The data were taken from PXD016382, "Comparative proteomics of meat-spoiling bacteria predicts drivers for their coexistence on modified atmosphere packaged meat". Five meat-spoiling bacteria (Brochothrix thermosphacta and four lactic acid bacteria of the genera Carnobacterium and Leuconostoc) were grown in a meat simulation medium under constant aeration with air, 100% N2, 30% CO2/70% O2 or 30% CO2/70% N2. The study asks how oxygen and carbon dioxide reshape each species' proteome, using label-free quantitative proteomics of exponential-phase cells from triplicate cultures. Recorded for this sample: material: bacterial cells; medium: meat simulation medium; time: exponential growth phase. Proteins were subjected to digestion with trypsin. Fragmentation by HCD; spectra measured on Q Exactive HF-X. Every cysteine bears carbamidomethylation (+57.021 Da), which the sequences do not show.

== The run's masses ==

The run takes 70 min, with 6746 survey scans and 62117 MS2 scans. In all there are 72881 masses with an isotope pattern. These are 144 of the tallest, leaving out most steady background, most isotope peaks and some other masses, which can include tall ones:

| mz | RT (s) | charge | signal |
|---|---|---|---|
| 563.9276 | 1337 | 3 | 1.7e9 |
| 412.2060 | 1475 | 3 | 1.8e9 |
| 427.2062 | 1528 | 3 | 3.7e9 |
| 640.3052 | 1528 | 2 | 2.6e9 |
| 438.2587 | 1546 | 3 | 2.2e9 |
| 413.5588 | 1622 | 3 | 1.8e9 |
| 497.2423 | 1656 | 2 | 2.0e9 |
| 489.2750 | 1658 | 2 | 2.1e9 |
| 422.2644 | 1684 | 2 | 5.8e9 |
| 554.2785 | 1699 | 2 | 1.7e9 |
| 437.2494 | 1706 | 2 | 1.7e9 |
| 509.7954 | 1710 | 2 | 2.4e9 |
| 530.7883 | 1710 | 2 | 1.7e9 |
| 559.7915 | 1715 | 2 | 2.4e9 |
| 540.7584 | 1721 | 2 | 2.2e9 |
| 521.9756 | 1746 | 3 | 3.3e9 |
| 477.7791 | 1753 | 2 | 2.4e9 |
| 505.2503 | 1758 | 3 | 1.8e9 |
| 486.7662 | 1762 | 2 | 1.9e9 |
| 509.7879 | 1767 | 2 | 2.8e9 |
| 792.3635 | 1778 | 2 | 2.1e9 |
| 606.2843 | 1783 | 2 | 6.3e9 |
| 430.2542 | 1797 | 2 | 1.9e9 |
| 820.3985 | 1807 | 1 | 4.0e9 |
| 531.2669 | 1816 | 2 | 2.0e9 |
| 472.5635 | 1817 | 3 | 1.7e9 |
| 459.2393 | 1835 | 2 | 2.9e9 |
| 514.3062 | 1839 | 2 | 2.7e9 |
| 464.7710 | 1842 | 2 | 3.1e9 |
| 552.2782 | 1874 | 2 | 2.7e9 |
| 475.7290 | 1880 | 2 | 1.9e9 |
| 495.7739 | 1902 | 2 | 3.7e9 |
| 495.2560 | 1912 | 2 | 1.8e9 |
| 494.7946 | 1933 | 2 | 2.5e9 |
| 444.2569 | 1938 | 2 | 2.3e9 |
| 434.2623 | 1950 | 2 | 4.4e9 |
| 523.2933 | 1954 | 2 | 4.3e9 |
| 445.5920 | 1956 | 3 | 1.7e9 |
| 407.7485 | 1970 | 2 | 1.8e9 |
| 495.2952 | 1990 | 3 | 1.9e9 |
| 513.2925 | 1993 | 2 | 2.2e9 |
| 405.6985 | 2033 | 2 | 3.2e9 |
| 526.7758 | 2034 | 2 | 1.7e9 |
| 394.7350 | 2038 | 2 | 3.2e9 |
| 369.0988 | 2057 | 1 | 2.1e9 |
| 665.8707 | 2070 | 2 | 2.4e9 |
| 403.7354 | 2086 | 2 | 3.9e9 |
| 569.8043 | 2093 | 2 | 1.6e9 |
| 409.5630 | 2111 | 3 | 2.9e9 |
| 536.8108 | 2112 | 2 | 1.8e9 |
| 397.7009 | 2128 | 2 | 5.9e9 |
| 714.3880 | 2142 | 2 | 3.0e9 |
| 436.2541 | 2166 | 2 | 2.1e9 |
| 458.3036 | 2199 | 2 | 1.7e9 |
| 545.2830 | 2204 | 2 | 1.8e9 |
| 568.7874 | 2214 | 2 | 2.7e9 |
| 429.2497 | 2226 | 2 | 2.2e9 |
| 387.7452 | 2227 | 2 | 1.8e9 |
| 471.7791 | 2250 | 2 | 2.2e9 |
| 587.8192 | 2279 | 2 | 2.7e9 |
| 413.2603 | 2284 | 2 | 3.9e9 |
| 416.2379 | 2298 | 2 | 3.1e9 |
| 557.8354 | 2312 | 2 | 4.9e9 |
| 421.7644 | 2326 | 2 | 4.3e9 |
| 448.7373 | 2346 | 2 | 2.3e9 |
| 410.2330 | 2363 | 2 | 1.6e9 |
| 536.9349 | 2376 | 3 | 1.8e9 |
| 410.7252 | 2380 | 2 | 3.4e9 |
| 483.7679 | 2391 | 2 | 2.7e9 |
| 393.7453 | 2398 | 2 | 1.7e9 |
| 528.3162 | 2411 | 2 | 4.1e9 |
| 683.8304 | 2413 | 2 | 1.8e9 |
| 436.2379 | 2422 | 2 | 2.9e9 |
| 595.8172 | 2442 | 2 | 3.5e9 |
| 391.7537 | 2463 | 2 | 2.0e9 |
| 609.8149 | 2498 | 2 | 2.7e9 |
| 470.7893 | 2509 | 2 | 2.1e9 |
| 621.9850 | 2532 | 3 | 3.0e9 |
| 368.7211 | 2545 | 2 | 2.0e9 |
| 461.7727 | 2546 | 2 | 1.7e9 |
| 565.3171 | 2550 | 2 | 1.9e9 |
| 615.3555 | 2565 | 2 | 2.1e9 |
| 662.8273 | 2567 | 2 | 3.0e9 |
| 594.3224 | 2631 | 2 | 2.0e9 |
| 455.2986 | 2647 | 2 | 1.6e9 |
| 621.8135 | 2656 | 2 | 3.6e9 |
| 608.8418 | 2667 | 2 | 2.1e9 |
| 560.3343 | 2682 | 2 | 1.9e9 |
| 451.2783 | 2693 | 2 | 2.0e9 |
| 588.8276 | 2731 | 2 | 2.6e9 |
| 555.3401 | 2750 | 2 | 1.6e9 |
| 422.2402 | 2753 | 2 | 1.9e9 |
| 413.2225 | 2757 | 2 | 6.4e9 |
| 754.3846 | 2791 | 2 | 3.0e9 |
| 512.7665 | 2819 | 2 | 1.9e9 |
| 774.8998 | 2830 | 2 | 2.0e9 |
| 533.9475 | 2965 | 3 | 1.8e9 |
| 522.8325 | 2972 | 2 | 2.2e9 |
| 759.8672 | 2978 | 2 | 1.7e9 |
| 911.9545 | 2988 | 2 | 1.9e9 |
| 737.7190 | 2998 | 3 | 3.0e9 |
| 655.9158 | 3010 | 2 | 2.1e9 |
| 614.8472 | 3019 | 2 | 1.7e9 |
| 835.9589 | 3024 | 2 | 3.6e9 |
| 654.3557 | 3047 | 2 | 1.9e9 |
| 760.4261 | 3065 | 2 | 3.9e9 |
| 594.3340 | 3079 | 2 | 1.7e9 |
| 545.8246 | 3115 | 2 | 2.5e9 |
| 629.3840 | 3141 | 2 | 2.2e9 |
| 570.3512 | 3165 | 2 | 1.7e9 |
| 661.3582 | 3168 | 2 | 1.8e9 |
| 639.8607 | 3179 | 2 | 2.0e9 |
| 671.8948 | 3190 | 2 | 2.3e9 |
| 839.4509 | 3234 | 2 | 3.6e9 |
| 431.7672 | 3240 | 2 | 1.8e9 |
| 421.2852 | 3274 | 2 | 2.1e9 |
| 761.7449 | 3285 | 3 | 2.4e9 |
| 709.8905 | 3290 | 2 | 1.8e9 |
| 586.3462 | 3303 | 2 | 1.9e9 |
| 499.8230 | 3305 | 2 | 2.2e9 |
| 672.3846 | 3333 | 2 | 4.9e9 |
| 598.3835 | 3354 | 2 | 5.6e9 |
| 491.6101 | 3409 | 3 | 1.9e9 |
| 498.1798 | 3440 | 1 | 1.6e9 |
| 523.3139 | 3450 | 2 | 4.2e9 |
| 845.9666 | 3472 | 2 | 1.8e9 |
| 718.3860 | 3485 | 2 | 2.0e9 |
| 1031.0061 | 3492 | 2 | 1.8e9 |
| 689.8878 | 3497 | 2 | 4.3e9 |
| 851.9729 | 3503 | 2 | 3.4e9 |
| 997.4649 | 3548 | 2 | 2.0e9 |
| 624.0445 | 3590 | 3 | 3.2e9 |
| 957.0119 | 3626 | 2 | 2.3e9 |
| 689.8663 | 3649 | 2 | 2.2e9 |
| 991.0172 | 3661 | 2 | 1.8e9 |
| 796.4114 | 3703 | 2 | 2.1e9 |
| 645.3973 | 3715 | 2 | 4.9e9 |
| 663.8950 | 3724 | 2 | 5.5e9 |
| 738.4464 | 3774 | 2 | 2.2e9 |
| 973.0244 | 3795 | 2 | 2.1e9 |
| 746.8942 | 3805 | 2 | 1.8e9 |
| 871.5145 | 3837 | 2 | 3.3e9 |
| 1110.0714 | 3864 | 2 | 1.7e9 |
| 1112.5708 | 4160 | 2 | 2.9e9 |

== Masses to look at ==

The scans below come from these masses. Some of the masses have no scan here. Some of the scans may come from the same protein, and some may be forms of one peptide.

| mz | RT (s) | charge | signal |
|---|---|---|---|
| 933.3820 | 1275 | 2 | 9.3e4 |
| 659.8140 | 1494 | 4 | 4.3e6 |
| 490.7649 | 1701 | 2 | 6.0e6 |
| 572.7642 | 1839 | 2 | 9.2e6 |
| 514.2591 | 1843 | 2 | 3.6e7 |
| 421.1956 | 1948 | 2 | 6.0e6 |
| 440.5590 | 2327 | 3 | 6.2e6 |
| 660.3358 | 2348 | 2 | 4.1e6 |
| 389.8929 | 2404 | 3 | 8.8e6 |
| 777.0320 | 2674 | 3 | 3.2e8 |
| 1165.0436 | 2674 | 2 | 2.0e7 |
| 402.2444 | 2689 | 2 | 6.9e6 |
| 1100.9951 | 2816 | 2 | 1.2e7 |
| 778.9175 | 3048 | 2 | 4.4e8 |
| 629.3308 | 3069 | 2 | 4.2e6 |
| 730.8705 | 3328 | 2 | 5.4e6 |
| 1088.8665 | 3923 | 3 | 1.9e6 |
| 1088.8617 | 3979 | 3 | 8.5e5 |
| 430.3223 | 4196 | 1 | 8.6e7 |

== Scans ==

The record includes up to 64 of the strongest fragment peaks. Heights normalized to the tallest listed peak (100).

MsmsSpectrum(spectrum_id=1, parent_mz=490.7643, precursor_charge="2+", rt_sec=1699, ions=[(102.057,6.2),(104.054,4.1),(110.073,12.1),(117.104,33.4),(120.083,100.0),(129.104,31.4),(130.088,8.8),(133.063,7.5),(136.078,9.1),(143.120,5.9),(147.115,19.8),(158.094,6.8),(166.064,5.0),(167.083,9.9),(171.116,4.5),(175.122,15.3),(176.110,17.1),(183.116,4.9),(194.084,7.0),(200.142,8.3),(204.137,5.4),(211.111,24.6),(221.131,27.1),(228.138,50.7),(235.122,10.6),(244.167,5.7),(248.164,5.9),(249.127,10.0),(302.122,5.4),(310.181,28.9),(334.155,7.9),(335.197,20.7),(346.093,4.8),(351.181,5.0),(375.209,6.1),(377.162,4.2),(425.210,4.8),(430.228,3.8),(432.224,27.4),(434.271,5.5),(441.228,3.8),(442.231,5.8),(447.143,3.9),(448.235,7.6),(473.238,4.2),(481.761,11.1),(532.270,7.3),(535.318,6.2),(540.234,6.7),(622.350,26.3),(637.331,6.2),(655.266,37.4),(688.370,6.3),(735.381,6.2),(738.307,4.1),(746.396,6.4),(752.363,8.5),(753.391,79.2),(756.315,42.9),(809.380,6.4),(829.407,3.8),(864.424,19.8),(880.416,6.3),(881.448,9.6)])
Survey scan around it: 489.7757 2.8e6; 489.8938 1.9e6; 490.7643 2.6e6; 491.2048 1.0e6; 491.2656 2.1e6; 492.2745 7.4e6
Marked peaks:
104.054	imm(M)
129.104	y1-18
130.088	y1-17
147.115	y1
200.142	a2
211.111	b2-17
228.138	b2
248.164	y2
335.197	y3
432.224	y8-18^2+
434.271	y4
441.228	y8^2+
481.761	parent-18^2+
535.318	y5
622.350	y6
735.381	y7-18
753.391	y7
864.424	y8-17
881.448	y8
Possible sequences:
* VQMSTVSTK - high
From: Putative hemin transport system permease protein HrtB (CKN69_07860, A0A7Z8CY72)

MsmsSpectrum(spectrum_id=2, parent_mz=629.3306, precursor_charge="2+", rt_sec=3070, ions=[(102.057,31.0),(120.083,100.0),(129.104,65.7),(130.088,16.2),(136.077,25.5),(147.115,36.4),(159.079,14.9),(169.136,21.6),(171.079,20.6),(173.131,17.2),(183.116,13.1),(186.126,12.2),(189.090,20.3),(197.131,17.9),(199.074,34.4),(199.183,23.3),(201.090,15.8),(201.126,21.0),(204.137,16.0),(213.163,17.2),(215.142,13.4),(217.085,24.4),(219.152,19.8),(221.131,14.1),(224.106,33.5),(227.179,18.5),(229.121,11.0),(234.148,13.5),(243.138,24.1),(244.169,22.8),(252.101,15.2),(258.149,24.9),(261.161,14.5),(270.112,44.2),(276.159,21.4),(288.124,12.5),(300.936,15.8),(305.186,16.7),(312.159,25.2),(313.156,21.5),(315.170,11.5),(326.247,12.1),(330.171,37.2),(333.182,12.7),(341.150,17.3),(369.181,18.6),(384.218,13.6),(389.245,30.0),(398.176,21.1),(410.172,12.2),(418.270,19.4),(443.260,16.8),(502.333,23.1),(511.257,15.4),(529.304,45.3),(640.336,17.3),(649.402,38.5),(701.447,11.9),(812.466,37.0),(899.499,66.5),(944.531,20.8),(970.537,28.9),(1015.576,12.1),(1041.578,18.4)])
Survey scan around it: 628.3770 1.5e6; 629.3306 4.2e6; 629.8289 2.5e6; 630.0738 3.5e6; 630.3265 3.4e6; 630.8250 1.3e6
Marked peaks:
102.057	a1
120.083	imm(F)
129.104	y1-18
130.088	y1-17
136.077	imm(Y)
147.115	y1
159.079	internal SA
189.090	a2
199.074	b2-18
199.183	internal LI-28
215.142	internal IE-28
217.085	b2
227.179	internal LI
243.138	internal IE
258.149	y2-18
261.161	internal FL
270.112	b3-18
276.159	y2
288.124	b3
341.150	b4-18
389.245	y3
398.176	internal SYF
502.333	y4
649.402	y5
812.466	y6
899.499	y7
970.537	y8
1041.578	y9
Possible sequences:
* ESAASYFLIEK - high
From: Putative hemin transport system permease protein HrtB (CKN69_07860, A0A7Z8CY72)

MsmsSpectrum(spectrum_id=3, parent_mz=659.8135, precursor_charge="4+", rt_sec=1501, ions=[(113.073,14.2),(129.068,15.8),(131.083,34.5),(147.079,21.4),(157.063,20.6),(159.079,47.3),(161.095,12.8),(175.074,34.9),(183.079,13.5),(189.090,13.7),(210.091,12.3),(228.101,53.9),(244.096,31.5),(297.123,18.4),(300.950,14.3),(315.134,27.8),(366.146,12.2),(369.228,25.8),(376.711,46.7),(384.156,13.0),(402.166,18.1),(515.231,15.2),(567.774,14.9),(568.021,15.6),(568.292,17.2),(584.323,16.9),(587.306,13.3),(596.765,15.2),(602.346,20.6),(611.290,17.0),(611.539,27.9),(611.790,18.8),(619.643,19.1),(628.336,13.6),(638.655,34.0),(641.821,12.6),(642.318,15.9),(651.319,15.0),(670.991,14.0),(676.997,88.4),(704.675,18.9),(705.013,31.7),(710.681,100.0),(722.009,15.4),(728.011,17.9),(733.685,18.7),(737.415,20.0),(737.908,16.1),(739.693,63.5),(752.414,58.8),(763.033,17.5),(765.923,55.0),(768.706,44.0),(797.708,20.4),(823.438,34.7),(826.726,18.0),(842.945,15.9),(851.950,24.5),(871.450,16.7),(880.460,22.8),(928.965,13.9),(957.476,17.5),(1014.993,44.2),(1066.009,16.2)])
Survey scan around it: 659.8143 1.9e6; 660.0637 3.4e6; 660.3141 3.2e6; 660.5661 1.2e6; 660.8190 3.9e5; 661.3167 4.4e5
Marked peaks: -
Possible sequences: no confident match

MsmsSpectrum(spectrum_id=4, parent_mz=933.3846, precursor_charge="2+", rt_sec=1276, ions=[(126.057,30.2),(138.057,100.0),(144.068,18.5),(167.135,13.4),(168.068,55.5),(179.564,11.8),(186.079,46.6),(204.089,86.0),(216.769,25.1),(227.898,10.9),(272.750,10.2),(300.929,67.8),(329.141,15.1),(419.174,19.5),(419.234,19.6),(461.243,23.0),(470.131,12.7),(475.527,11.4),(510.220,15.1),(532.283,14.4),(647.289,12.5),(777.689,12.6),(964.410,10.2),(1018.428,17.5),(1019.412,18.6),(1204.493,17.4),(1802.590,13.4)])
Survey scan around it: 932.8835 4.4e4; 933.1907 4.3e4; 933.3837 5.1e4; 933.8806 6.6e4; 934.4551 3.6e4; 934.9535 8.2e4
Marked peaks: -
Possible sequences: no reliable match

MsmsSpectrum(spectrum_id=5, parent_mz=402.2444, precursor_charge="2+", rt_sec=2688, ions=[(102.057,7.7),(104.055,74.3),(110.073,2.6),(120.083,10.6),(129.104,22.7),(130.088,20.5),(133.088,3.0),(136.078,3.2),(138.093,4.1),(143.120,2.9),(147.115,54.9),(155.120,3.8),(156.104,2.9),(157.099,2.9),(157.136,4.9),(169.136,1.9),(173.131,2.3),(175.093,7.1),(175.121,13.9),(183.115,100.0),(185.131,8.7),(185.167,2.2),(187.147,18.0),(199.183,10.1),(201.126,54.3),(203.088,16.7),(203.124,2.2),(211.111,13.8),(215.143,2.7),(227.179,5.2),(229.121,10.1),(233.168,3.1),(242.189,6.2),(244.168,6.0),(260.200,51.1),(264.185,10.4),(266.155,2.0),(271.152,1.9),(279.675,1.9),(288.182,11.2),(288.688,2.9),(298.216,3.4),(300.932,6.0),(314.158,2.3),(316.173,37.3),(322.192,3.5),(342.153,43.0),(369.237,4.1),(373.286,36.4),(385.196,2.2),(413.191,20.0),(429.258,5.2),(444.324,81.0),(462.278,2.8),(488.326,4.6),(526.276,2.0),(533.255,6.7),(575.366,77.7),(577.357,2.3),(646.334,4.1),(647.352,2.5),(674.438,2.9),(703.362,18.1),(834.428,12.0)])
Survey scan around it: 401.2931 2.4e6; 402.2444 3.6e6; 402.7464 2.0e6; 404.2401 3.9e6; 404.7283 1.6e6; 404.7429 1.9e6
Marked peaks:
102.057	a1
104.055	imm(M)
129.104	y1-18
130.088	y1-17
147.115	y1
157.136	internal AL-28
175.093	internal MA-28
185.131	internal AL
199.183	internal LI-28
201.126	a2
203.088	internal MA
211.111	b2-18
227.179	internal LI
229.121	b2
242.189	y2-18
260.200	y2
279.675	y5-17^2+
298.216	internal ALI
316.173	internal MAL
342.153	b3-18
373.286	y3
413.191	b4-18
429.258	internal MALI
444.324	y4
526.276	b5-18
575.366	y5
674.438	y6
Possible sequences:
* EVMALIK - high
From: Aspartate carbamoyltransferase (pyrB, A0A2R8A043)

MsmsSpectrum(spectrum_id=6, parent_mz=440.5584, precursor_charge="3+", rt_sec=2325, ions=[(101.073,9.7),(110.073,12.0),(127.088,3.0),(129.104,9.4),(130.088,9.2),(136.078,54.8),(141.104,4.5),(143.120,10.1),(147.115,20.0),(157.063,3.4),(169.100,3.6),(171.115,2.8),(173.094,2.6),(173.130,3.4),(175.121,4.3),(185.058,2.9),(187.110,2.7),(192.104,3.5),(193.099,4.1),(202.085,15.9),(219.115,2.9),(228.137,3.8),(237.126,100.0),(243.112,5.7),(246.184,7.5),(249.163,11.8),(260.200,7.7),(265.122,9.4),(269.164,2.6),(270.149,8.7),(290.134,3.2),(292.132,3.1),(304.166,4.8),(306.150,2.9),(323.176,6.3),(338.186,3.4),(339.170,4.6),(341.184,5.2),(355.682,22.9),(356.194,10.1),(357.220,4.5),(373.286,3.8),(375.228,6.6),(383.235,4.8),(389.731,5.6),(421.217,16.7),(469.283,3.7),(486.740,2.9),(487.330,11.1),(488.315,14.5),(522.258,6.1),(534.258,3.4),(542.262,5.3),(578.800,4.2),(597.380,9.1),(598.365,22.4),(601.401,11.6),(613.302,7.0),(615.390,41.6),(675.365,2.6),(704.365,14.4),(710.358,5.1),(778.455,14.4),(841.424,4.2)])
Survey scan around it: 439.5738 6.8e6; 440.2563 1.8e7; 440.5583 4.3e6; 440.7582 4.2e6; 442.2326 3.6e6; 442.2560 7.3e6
Marked peaks:
110.073	imm(H)
136.078	imm(Y)
175.121	y1
249.163	a2
304.166	y2
421.217	y7^2+
486.740	y8^2+
522.258	y9^2+
534.258	y4
578.800	y10^2+
704.365	y6
841.424	y7
Possible sequences:
* YLAMHGLTEER - high
From: Aspartate carbamoyltransferase (pyrB, A0A2R8A043)
Looks chimeric with: TYQNLLK, charge 2, m/z 440.26; its peaks: y1 147.115, y2 260.200, b2 265.122, y3 373.286, y4 487.330, y5 615.390, y6 778.455

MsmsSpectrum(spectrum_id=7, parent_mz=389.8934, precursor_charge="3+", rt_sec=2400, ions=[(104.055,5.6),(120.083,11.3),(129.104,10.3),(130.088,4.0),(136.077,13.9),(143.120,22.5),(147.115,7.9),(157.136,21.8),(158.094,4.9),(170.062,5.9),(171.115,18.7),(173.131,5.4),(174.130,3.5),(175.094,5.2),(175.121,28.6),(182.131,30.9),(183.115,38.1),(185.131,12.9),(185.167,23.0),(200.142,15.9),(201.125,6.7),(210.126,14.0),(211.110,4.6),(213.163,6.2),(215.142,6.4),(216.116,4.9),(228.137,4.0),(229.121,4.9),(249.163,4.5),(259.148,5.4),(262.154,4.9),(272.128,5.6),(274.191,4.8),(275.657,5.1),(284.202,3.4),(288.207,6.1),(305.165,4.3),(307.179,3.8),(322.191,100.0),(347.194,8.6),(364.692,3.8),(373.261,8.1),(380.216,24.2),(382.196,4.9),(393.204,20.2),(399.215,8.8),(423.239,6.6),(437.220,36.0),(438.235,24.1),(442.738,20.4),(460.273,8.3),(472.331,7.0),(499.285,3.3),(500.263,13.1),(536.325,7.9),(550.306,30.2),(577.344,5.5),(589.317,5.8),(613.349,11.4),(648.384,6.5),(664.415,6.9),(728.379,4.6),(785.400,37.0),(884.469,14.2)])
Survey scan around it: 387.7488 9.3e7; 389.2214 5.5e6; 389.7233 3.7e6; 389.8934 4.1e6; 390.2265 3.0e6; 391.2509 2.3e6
Marked peaks:
143.120	a2
158.094	y1-17
171.115	b2
175.121	y1
262.154	y2
272.128	internal VGD
284.202	b3
307.179	y5^2+
364.692	y6^2+
393.204	y7^2+
399.215	y3
442.738	y8^2+
499.285	y9^2+
500.263	y4
613.349	y5
728.379	y6
785.400	y7
884.469	y8
Possible sequences:
* VAIVGDLTHSR - high
From: Aspartate carbamoyltransferase (pyrB, A0A2R8A043)

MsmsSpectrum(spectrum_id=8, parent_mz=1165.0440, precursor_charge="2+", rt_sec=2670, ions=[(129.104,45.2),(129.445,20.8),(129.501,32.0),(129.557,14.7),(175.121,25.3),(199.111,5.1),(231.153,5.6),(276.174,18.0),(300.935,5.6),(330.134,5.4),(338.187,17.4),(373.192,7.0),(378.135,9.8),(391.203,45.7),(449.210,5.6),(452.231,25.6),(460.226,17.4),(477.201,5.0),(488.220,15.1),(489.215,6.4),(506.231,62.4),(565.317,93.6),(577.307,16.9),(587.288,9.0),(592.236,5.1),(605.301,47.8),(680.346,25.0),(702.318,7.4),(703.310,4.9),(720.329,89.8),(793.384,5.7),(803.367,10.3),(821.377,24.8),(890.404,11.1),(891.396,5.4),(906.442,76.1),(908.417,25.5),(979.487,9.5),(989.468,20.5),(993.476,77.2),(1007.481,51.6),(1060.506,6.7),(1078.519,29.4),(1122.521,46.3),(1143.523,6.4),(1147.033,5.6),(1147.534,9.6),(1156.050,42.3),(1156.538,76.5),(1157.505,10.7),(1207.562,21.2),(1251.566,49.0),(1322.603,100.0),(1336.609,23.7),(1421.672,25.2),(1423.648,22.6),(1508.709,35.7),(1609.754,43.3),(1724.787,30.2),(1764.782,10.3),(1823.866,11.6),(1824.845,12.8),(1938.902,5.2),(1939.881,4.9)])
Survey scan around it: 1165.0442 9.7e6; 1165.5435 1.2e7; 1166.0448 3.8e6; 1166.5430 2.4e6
Marked peaks:
175.121	y1
276.174	b2
330.134	internal DDV
338.187	y2
373.192	b3-18
378.135	internal FDD
391.203	b3
452.231	y3
477.201	internal FDDV
488.220	b4-18
506.231	b4
565.317	y4
577.307	a5
587.288	b5-18
605.301	b5
680.346	y5
702.318	b6-18
720.329	b6
793.384	a7
803.367	b7-18
821.377	b7
890.404	b8-18
906.442	y7
908.417	b8
979.487	a9
989.468	b9-18
993.476	y8
1007.481	b9
1060.506	b10-18
1078.519	b10
1122.521	y9
1156.538	parent-17^2+
1207.562	b11
1251.566	y10
1322.603	y11
1336.609	b12
1421.672	y12
1423.648	b13
1508.709	y13
1609.754	y14
1724.787	y15
1764.782	b16
1823.866	y16
Possible sequences:
* KFDDVDTSVAEESPEDLNYR - high
From: Arabinan synthesis protein (CKN69_12100, A0A2R8A1W9)

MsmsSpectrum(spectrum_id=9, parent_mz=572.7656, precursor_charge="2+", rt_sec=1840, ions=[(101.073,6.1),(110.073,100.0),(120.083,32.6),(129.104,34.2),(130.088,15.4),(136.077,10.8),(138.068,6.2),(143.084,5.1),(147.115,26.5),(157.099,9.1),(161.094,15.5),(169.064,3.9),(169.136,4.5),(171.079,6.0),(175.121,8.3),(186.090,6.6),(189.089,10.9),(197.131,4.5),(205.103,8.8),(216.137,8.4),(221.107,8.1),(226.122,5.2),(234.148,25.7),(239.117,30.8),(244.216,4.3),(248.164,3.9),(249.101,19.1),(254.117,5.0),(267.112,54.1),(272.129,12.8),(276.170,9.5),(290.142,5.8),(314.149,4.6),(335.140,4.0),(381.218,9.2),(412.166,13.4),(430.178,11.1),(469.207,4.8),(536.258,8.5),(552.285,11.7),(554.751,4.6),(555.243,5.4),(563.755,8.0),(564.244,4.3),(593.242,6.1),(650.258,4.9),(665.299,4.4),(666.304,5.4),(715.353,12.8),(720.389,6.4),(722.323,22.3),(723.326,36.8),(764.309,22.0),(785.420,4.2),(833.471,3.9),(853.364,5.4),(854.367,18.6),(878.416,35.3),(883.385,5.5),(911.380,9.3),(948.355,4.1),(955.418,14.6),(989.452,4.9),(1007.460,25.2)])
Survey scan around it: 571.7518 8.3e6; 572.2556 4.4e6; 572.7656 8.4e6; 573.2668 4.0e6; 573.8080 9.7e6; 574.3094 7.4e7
Marked peaks:
110.073	imm(H)
120.083	imm(F)
129.104	y1-18
130.088	y1-17
136.077	imm(Y)
147.115	y1
216.137	y2-18
234.148	y2
239.117	a2
249.101	b2-18
267.112	b2
335.140	internal YGN
381.218	y3
412.166	b3-18
430.178	b3
552.285	y5
563.755	parent-18^2+
593.242	b4
715.353	y6
764.309	b6
878.416	y7
883.385	a7
911.380	b7
989.452	y8-18
1007.460	y8
Possible sequences:
* HEYYGNFSK - high
From: Aspartate carbamoyltransferase (pyrB, A0A2R8A043)

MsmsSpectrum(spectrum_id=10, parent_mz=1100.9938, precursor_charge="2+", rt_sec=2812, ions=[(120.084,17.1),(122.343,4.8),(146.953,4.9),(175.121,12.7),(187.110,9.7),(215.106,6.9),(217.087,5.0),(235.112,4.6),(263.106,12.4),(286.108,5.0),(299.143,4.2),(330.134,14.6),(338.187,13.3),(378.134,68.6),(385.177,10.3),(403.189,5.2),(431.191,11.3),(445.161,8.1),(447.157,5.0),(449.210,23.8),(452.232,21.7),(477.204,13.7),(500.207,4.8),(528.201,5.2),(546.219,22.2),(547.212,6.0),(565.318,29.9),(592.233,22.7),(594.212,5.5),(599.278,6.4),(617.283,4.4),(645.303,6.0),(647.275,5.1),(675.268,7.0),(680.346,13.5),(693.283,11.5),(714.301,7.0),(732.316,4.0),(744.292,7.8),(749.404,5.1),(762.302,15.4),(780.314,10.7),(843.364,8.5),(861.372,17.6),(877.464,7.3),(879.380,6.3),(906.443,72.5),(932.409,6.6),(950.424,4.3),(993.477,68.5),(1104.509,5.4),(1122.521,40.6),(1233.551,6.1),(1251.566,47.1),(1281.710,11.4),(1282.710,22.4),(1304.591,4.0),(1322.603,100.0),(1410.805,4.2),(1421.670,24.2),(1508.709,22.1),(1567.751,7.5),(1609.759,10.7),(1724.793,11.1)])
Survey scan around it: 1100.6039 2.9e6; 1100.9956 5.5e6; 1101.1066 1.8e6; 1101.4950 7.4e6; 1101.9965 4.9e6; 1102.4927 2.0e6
Relative to scan 8, the neutral mass is about 128.10 Da lighter. Recurring here: scan 8's y8, y9, y10, y11, y12, y13, y14 and y15. Shifted by that mass: that scan's b3 to 263.106 (b2 here), b4 to 378.134 (b3 here), b5 to 477.204 (b4 here), b6 to 592.233 (b5 here), b7 to 693.283 (b6 here).
Marked peaks:
120.084	imm(F)
175.121	y1
187.110	internal SV
215.106	internal DV
235.112	a2
263.106	b2
330.134	internal DDV
338.187	y2
378.134	b3
403.189	internal VDTS
445.161	internal DDVD
449.210	a4
452.232	y3
477.204	b4
565.318	y4
592.233	b5
617.283	y10-18^2+
675.268	b6-18
680.346	y5
693.283	b6
762.302	b7-18
780.314	b7
861.372	b8-18
879.380	b8
906.443	y7
932.409	b9-18
950.424	b9
993.477	y8
1104.509	y9-18
1122.521	y9
1233.551	y10-18
1251.566	y10
1304.591	y11-18
1322.603	y11
1421.670	y12
1508.709	y13
1609.759	y14
1724.793	y15
Possible sequences:
* FDDVDTSVAEESPEDLNYR - high
From: Arabinan synthesis protein (CKN69_12100, A0A2R8A1W9)

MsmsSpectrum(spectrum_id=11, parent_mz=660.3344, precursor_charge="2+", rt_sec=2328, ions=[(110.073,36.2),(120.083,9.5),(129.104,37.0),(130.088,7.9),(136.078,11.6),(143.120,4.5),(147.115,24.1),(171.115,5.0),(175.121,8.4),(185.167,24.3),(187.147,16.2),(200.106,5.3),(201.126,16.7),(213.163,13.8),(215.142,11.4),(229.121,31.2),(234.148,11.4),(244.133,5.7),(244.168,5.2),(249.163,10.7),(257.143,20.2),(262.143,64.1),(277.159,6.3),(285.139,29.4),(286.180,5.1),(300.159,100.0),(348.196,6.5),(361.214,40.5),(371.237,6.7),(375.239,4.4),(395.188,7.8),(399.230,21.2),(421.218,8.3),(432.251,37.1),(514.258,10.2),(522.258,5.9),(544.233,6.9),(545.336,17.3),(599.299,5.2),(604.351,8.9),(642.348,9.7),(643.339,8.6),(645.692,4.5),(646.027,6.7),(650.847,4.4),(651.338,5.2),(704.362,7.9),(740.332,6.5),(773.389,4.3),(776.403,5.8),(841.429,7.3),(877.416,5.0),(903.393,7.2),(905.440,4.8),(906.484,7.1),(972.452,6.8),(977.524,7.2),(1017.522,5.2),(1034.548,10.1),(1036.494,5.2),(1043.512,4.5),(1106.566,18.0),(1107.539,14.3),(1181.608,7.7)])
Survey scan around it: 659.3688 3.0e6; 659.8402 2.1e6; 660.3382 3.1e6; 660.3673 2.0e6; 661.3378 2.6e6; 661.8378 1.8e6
The same neutral mass as scan 6, at another charge and at about the same time. Shared peaks include that scan's y1, y6, y7, y7^2+ and y9^2+.
Marked peaks:
110.073	imm(H)
136.078	imm(Y)
175.121	y1
249.163	a2
277.159	b2
348.196	b3
421.218	y7^2+
522.258	y9^2+
704.362	y6
841.429	y7
1043.512	y9
Possible sequences:
* YLAMHGLTEER - fairly high
From: Aspartate carbamoyltransferase (pyrB, A0A2R8A043)

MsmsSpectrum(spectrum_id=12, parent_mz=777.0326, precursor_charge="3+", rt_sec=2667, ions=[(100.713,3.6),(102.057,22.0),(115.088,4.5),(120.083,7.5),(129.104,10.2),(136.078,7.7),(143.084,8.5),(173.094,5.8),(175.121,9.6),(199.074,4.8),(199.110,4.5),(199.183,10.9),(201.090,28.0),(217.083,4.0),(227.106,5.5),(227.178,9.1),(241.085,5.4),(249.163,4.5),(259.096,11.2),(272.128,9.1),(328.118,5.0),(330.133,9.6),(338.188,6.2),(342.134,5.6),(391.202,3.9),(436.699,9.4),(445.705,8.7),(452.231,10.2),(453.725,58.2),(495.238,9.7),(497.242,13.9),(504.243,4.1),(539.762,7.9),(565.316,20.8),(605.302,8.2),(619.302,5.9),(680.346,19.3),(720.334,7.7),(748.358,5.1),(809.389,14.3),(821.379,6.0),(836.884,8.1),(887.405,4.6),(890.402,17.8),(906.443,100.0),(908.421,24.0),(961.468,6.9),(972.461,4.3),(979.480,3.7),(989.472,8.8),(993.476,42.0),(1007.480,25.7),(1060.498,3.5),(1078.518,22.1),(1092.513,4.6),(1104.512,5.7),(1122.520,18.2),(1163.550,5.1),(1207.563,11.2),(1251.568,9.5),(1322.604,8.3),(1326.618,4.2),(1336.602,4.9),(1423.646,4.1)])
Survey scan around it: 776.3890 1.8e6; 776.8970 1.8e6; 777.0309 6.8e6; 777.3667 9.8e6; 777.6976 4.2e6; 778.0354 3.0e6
The same neutral mass as scan 8, in a different charge state and at about the same time. Recurring here: that scan's y3, y4, y5, y7, y8, y9, y10 and y11.
Marked peaks:
102.057	imm(E)
120.083	imm(F)
136.078	imm(Y)
173.094	internal AE-28
175.121	y1
199.074	internal DT-18
199.110	internal PE-28
201.090	internal AE
217.083	internal DT
227.106	internal PE
241.085	internal EE-18
259.096	internal EE
330.133	internal DDV
338.188	y2
342.134	internal PED
391.202	b3
445.705	b8-18^2+
452.231	y3
453.725	y7^2+
495.238	b9-18^2+
497.242	y8^2+
504.243	b9^2+
539.762	b10^2+
565.316	y4
605.302	b5
680.346	y5
720.334	b6
809.389	y6
821.379	b7
890.402	b8-18
906.443	y7
979.480	a9
989.472	b9-18
993.476	y8
1007.480	b9
1060.498	b10-18
1078.518	b10
1104.512	y9-18
1122.520	y9
1207.563	b11
1251.568	y10
1322.604	y11
1336.602	b12
1423.646	b13
Possible sequences:
* KFDDVDTSVAEESPEDLNYR - high
From: Arabinan synthesis protein (CKN69_12100, A0A2R8A1W9)
Looks chimeric with: ILYAMNVEGNTAEK, charge 2, m/z 776.90; its peaks: b2 227.178, y7 748.358, y9 961.468, y10 1092.513, y11 1163.550, y12 1326.618

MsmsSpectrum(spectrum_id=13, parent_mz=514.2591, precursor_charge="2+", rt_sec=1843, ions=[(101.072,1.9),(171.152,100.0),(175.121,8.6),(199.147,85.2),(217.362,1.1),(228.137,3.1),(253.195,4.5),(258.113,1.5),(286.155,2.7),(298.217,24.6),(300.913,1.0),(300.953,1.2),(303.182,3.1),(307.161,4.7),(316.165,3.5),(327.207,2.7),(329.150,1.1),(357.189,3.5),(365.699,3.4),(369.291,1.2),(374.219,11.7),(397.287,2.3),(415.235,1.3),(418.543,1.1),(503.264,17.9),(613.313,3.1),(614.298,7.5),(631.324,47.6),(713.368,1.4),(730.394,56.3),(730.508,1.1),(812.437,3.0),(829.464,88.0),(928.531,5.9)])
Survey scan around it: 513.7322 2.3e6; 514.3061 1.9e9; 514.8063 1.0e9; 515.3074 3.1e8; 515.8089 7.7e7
Marked peaks: -
Possible sequences: not identified

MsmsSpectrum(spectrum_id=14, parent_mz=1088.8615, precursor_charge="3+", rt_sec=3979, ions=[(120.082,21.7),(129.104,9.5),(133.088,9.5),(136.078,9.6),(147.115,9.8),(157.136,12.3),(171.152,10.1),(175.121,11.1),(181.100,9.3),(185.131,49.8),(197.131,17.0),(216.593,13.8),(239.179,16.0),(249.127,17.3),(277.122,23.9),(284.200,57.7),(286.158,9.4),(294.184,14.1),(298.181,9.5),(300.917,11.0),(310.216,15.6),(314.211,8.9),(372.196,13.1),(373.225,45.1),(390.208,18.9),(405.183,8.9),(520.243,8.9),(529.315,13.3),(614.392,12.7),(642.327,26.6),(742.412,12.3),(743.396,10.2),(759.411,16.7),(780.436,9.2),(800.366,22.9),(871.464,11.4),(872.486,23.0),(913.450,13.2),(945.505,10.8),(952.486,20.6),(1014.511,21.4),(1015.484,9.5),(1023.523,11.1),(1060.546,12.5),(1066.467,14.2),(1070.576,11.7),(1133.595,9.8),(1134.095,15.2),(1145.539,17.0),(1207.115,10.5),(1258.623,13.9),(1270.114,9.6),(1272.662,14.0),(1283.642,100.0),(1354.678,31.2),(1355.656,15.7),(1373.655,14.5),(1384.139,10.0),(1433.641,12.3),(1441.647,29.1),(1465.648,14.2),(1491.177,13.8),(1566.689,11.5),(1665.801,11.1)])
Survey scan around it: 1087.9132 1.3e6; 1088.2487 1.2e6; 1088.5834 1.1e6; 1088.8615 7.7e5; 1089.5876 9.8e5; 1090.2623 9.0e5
Marked peaks:
120.082	imm(F)
136.078	imm(Y)
157.136	a2
175.121	y1
185.131	b2
284.200	b3
800.366	y6
913.450	y7
1014.511	y8
1145.539	y9
1258.623	y10
1355.656	y11-18
1373.655	y11
1384.139	y25^2+
1441.647	y26^2+
1491.177	y27^2+
Possible sequences:
* LAVVN[+0.9840]GGDGSGQHPSQCLLDLMTIYEEFGR - fairly high
From: Aspartate carbamoyltransferase (pyrB, A0A2R8A043)

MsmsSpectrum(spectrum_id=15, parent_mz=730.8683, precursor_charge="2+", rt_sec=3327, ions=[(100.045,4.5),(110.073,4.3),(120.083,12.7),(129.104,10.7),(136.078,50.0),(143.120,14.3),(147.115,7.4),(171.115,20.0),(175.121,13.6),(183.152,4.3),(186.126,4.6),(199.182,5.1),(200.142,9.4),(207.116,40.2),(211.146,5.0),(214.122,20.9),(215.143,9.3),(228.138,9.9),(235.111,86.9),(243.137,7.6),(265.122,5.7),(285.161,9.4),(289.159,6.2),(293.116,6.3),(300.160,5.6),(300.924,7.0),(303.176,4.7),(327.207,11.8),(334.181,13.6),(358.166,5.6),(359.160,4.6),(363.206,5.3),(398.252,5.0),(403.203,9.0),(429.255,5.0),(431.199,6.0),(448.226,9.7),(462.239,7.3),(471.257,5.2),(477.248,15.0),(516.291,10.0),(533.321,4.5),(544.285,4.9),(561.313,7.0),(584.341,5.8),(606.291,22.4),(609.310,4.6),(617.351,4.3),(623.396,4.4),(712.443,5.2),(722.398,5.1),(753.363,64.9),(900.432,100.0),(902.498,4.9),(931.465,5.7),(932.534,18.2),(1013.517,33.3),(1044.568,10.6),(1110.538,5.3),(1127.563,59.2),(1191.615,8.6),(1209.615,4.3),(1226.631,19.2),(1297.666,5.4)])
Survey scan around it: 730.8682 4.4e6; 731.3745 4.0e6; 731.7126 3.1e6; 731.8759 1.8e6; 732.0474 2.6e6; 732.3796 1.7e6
Marked peaks:
120.083	imm(F)
136.078	imm(Y)
175.121	y1
186.126	internal VN-28
200.142	internal NL-28
207.116	a2
214.122	internal VN
228.138	internal NL
235.111	b2
285.161	internal AVN
334.181	b3
363.206	y3
431.199	b4-17
448.226	b4
477.248	y4
544.285	b5-17
561.313	b5
606.291	y5
753.363	y6
900.432	y7
1013.517	y8
1110.538	y9-17
1127.563	y9
1209.615	y10-17
1226.631	y10
1297.666	y11
Possible sequences:
* YAVNLFFENSTR - fairly high
From: Aspartate carbamoyltransferase (pyrB, A0A2R8A043)
Looks chimeric with: AVVGSDPLLEFGTR, charge 2, m/z 730.90; its peaks: b2 171.115, b4 327.207, y5 609.310, y6 722.398, y8 932.534, y11 1191.615

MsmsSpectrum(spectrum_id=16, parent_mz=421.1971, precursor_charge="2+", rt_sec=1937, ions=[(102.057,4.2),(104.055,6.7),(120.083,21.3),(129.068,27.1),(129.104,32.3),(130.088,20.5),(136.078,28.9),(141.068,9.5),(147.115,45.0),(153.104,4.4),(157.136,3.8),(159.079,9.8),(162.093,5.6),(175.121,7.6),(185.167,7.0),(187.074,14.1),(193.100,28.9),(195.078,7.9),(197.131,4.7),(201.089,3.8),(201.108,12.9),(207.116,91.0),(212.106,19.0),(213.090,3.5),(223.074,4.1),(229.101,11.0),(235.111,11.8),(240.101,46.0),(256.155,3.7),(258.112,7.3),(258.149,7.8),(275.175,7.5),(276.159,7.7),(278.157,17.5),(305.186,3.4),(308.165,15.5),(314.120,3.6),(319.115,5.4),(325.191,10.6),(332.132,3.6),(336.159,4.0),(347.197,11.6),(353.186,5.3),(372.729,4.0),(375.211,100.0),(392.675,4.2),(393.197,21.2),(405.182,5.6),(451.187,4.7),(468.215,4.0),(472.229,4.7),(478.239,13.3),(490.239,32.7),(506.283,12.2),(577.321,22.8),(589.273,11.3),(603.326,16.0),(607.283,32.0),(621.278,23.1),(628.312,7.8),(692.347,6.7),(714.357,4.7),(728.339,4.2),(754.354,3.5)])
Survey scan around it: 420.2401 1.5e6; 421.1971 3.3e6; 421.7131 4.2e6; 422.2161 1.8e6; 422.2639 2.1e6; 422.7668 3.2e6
Marked peaks:
102.057	imm(E)
104.055	imm(M)
120.083	imm(F)
129.104	y1-18
130.088	y1-17
147.115	y1
207.116	a2
235.111	b2
258.149	y2-18
276.159	y2
314.120	internal EMA-18
332.132	internal EMA
336.159	a3
347.197	y3
478.239	y4
589.273	y5-18
607.283	y5
754.354	y6
Possible sequences:
* SFEMAEK - high
From: Aspartate carbamoyltransferase (pyrB, A0A2R8A043)

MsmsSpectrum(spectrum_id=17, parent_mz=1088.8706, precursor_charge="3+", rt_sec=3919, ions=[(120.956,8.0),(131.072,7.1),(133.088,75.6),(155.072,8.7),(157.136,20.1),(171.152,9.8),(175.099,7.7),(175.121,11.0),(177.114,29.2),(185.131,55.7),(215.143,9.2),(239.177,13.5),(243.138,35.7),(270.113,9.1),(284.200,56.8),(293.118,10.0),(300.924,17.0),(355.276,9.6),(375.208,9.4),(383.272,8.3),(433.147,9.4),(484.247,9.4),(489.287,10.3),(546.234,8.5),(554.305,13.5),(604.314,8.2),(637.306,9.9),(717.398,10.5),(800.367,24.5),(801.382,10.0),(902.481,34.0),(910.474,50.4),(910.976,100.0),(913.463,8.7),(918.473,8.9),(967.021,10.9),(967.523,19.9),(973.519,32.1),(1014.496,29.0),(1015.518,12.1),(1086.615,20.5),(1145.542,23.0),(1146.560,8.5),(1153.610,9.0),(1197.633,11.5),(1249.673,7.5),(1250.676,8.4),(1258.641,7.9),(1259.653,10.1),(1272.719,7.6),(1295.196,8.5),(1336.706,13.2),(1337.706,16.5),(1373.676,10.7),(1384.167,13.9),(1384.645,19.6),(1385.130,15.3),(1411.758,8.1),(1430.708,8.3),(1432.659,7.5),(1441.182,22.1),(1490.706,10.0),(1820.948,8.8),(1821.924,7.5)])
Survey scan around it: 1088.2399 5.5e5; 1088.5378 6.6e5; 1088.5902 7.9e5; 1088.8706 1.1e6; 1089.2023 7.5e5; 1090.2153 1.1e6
Marked peaks:
157.136	a2
175.121	y1
185.131	b2
284.200	b3
355.276	a4
383.272	b4
637.306	y5
800.367	y6
913.463	y7
1014.496	y8
1145.542	y9
1258.641	y10
1259.653	y10 isotope
1432.659	y26-17^2+
1441.182	y26^2+
1490.706	y27^2+
Possible sequences:
* LAVVNGGDGSGQHPSQCLLDLMTIYEEFGR picked at isotope +1 - fairly high
From: Aspartate carbamoyltransferase (pyrB, A0A2R8A043)

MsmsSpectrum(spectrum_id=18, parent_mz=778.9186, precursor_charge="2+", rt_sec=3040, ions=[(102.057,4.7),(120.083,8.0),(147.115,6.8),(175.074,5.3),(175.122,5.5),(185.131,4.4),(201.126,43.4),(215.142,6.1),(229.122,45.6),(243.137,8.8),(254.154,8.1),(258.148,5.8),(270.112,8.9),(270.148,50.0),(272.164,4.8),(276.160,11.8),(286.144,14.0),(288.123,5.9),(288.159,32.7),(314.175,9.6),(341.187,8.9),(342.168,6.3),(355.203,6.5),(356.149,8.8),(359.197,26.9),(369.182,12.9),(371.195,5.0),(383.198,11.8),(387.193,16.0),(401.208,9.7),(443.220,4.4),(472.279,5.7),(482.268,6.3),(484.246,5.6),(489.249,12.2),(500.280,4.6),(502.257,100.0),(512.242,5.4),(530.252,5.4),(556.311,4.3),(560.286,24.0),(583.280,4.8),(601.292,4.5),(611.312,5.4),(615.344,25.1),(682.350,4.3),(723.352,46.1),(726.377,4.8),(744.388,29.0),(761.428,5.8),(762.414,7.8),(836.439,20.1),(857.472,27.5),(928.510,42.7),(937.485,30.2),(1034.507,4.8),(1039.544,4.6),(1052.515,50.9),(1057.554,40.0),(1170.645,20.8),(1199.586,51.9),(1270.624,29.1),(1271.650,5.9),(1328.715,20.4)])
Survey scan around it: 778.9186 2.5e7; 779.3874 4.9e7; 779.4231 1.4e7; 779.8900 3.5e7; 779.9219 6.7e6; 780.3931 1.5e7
Marked peaks:
102.057	imm(E)
147.115	y1
185.131	internal AI
201.126	a2
215.142	internal TL
229.122	b2
243.137	internal LE
254.154	internal GTL-18
258.148	a3
270.112	internal EGT-18
272.164	internal GTL
276.160	y2
286.144	b3
288.123	internal EGT
314.175	internal LEA
356.149	internal PEE
369.182	b4-18
387.193	b4
401.208	internal EGTL
443.220	internal EAIE
482.268	b5-18
484.246	y4-18
500.280	b5
502.257	y4
611.312	b6-18
615.344	y5
682.350	b7-18
726.377	y6-18
744.388	y6
857.472	y7
928.510	y8
1039.544	y9-18
1057.554	y9
1170.645	y10
1328.715	y12
Possible sequences:
* VEGTLEAIELPEEK - high
From: Arabinan synthesis protein (CKN69_12100, A0A2R8A1W9)
Looks chimeric with: SSLAFDTLYAEGQR, charge 2, m/z 779.39; its peaks: b2 175.074, y1 175.122, b3 288.159, b4 359.197, y4 489.249, y5 560.286, y6 723.352, y7 836.439, y8 937.485, y9 1052.515, y10 1199.586, y11 1270.624

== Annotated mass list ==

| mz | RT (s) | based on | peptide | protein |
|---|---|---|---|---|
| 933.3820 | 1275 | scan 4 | unknown | - |
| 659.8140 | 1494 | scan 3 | unknown | - |
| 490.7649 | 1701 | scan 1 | VQMSTVSTK | Putative hemin transport system permease protein HrtB (A0A7Z8CY72) |
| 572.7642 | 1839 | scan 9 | HEYYGNFSK | pyrB |
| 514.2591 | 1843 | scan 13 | unknown | - |
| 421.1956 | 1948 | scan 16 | SFEMAEK | pyrB |
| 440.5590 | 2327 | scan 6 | YLAMHGLTEER | pyrB |
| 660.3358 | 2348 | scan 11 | YLAMHGLTEER | pyrB |
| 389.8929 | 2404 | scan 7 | VAIVGDLTHSR | pyrB |
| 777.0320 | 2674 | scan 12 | KFDDVDTSVAEESPEDLNYR | Arabinan synthesis protein (A0A2R8A1W9) |
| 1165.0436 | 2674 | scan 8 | KFDDVDTSVAEESPEDLNYR | Arabinan synthesis protein (A0A2R8A1W9) |
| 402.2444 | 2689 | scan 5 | EVMALIK | pyrB |
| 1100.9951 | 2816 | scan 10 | FDDVDTSVAEESPEDLNYR | Arabinan synthesis protein (A0A2R8A1W9) |
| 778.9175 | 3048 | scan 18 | VEGTLEAIELPEEK | Arabinan synthesis protein (A0A2R8A1W9) |
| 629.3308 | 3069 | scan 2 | ESAASYFLIEK | Putative hemin transport system permease protein HrtB (A0A7Z8CY72) |
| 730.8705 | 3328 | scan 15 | YAVNLFFENSTR | pyrB |
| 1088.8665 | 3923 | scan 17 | LAVVNGGDGSGQHPSQCLLDLMTIYEEFGR picked at isotope +1 | pyrB |
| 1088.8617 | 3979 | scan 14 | LAVVN[+0.9840]GGDGSGQHPSQCLLDLMTIYEEFGR | pyrB |
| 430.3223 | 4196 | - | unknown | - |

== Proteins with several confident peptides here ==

- Scans 1 and 2: 2 peptides of Putative hemin transport system permease protein HrtB (CKN69_07860, A0A7Z8CY72). These scans cover residues 49-59 and 91-99 of its 362 residues.
- Scans 5, 6, 7, 9, 11, 14, 15, 16 and 17: 7 peptides of Aspartate carbamoyltransferase (pyrB, A0A2R8A043). These scans cover residues 23-29, 47-58, 62-68, 126-155, 161-171, 229-237 and 240-250 of its 303 residues.
- Scans 8, 10, 12 and 18: 3 peptides of Arabinan synthesis protein (CKN69_12100, A0A2R8A1W9). These scans cover residues 195-228 of its 228 residues.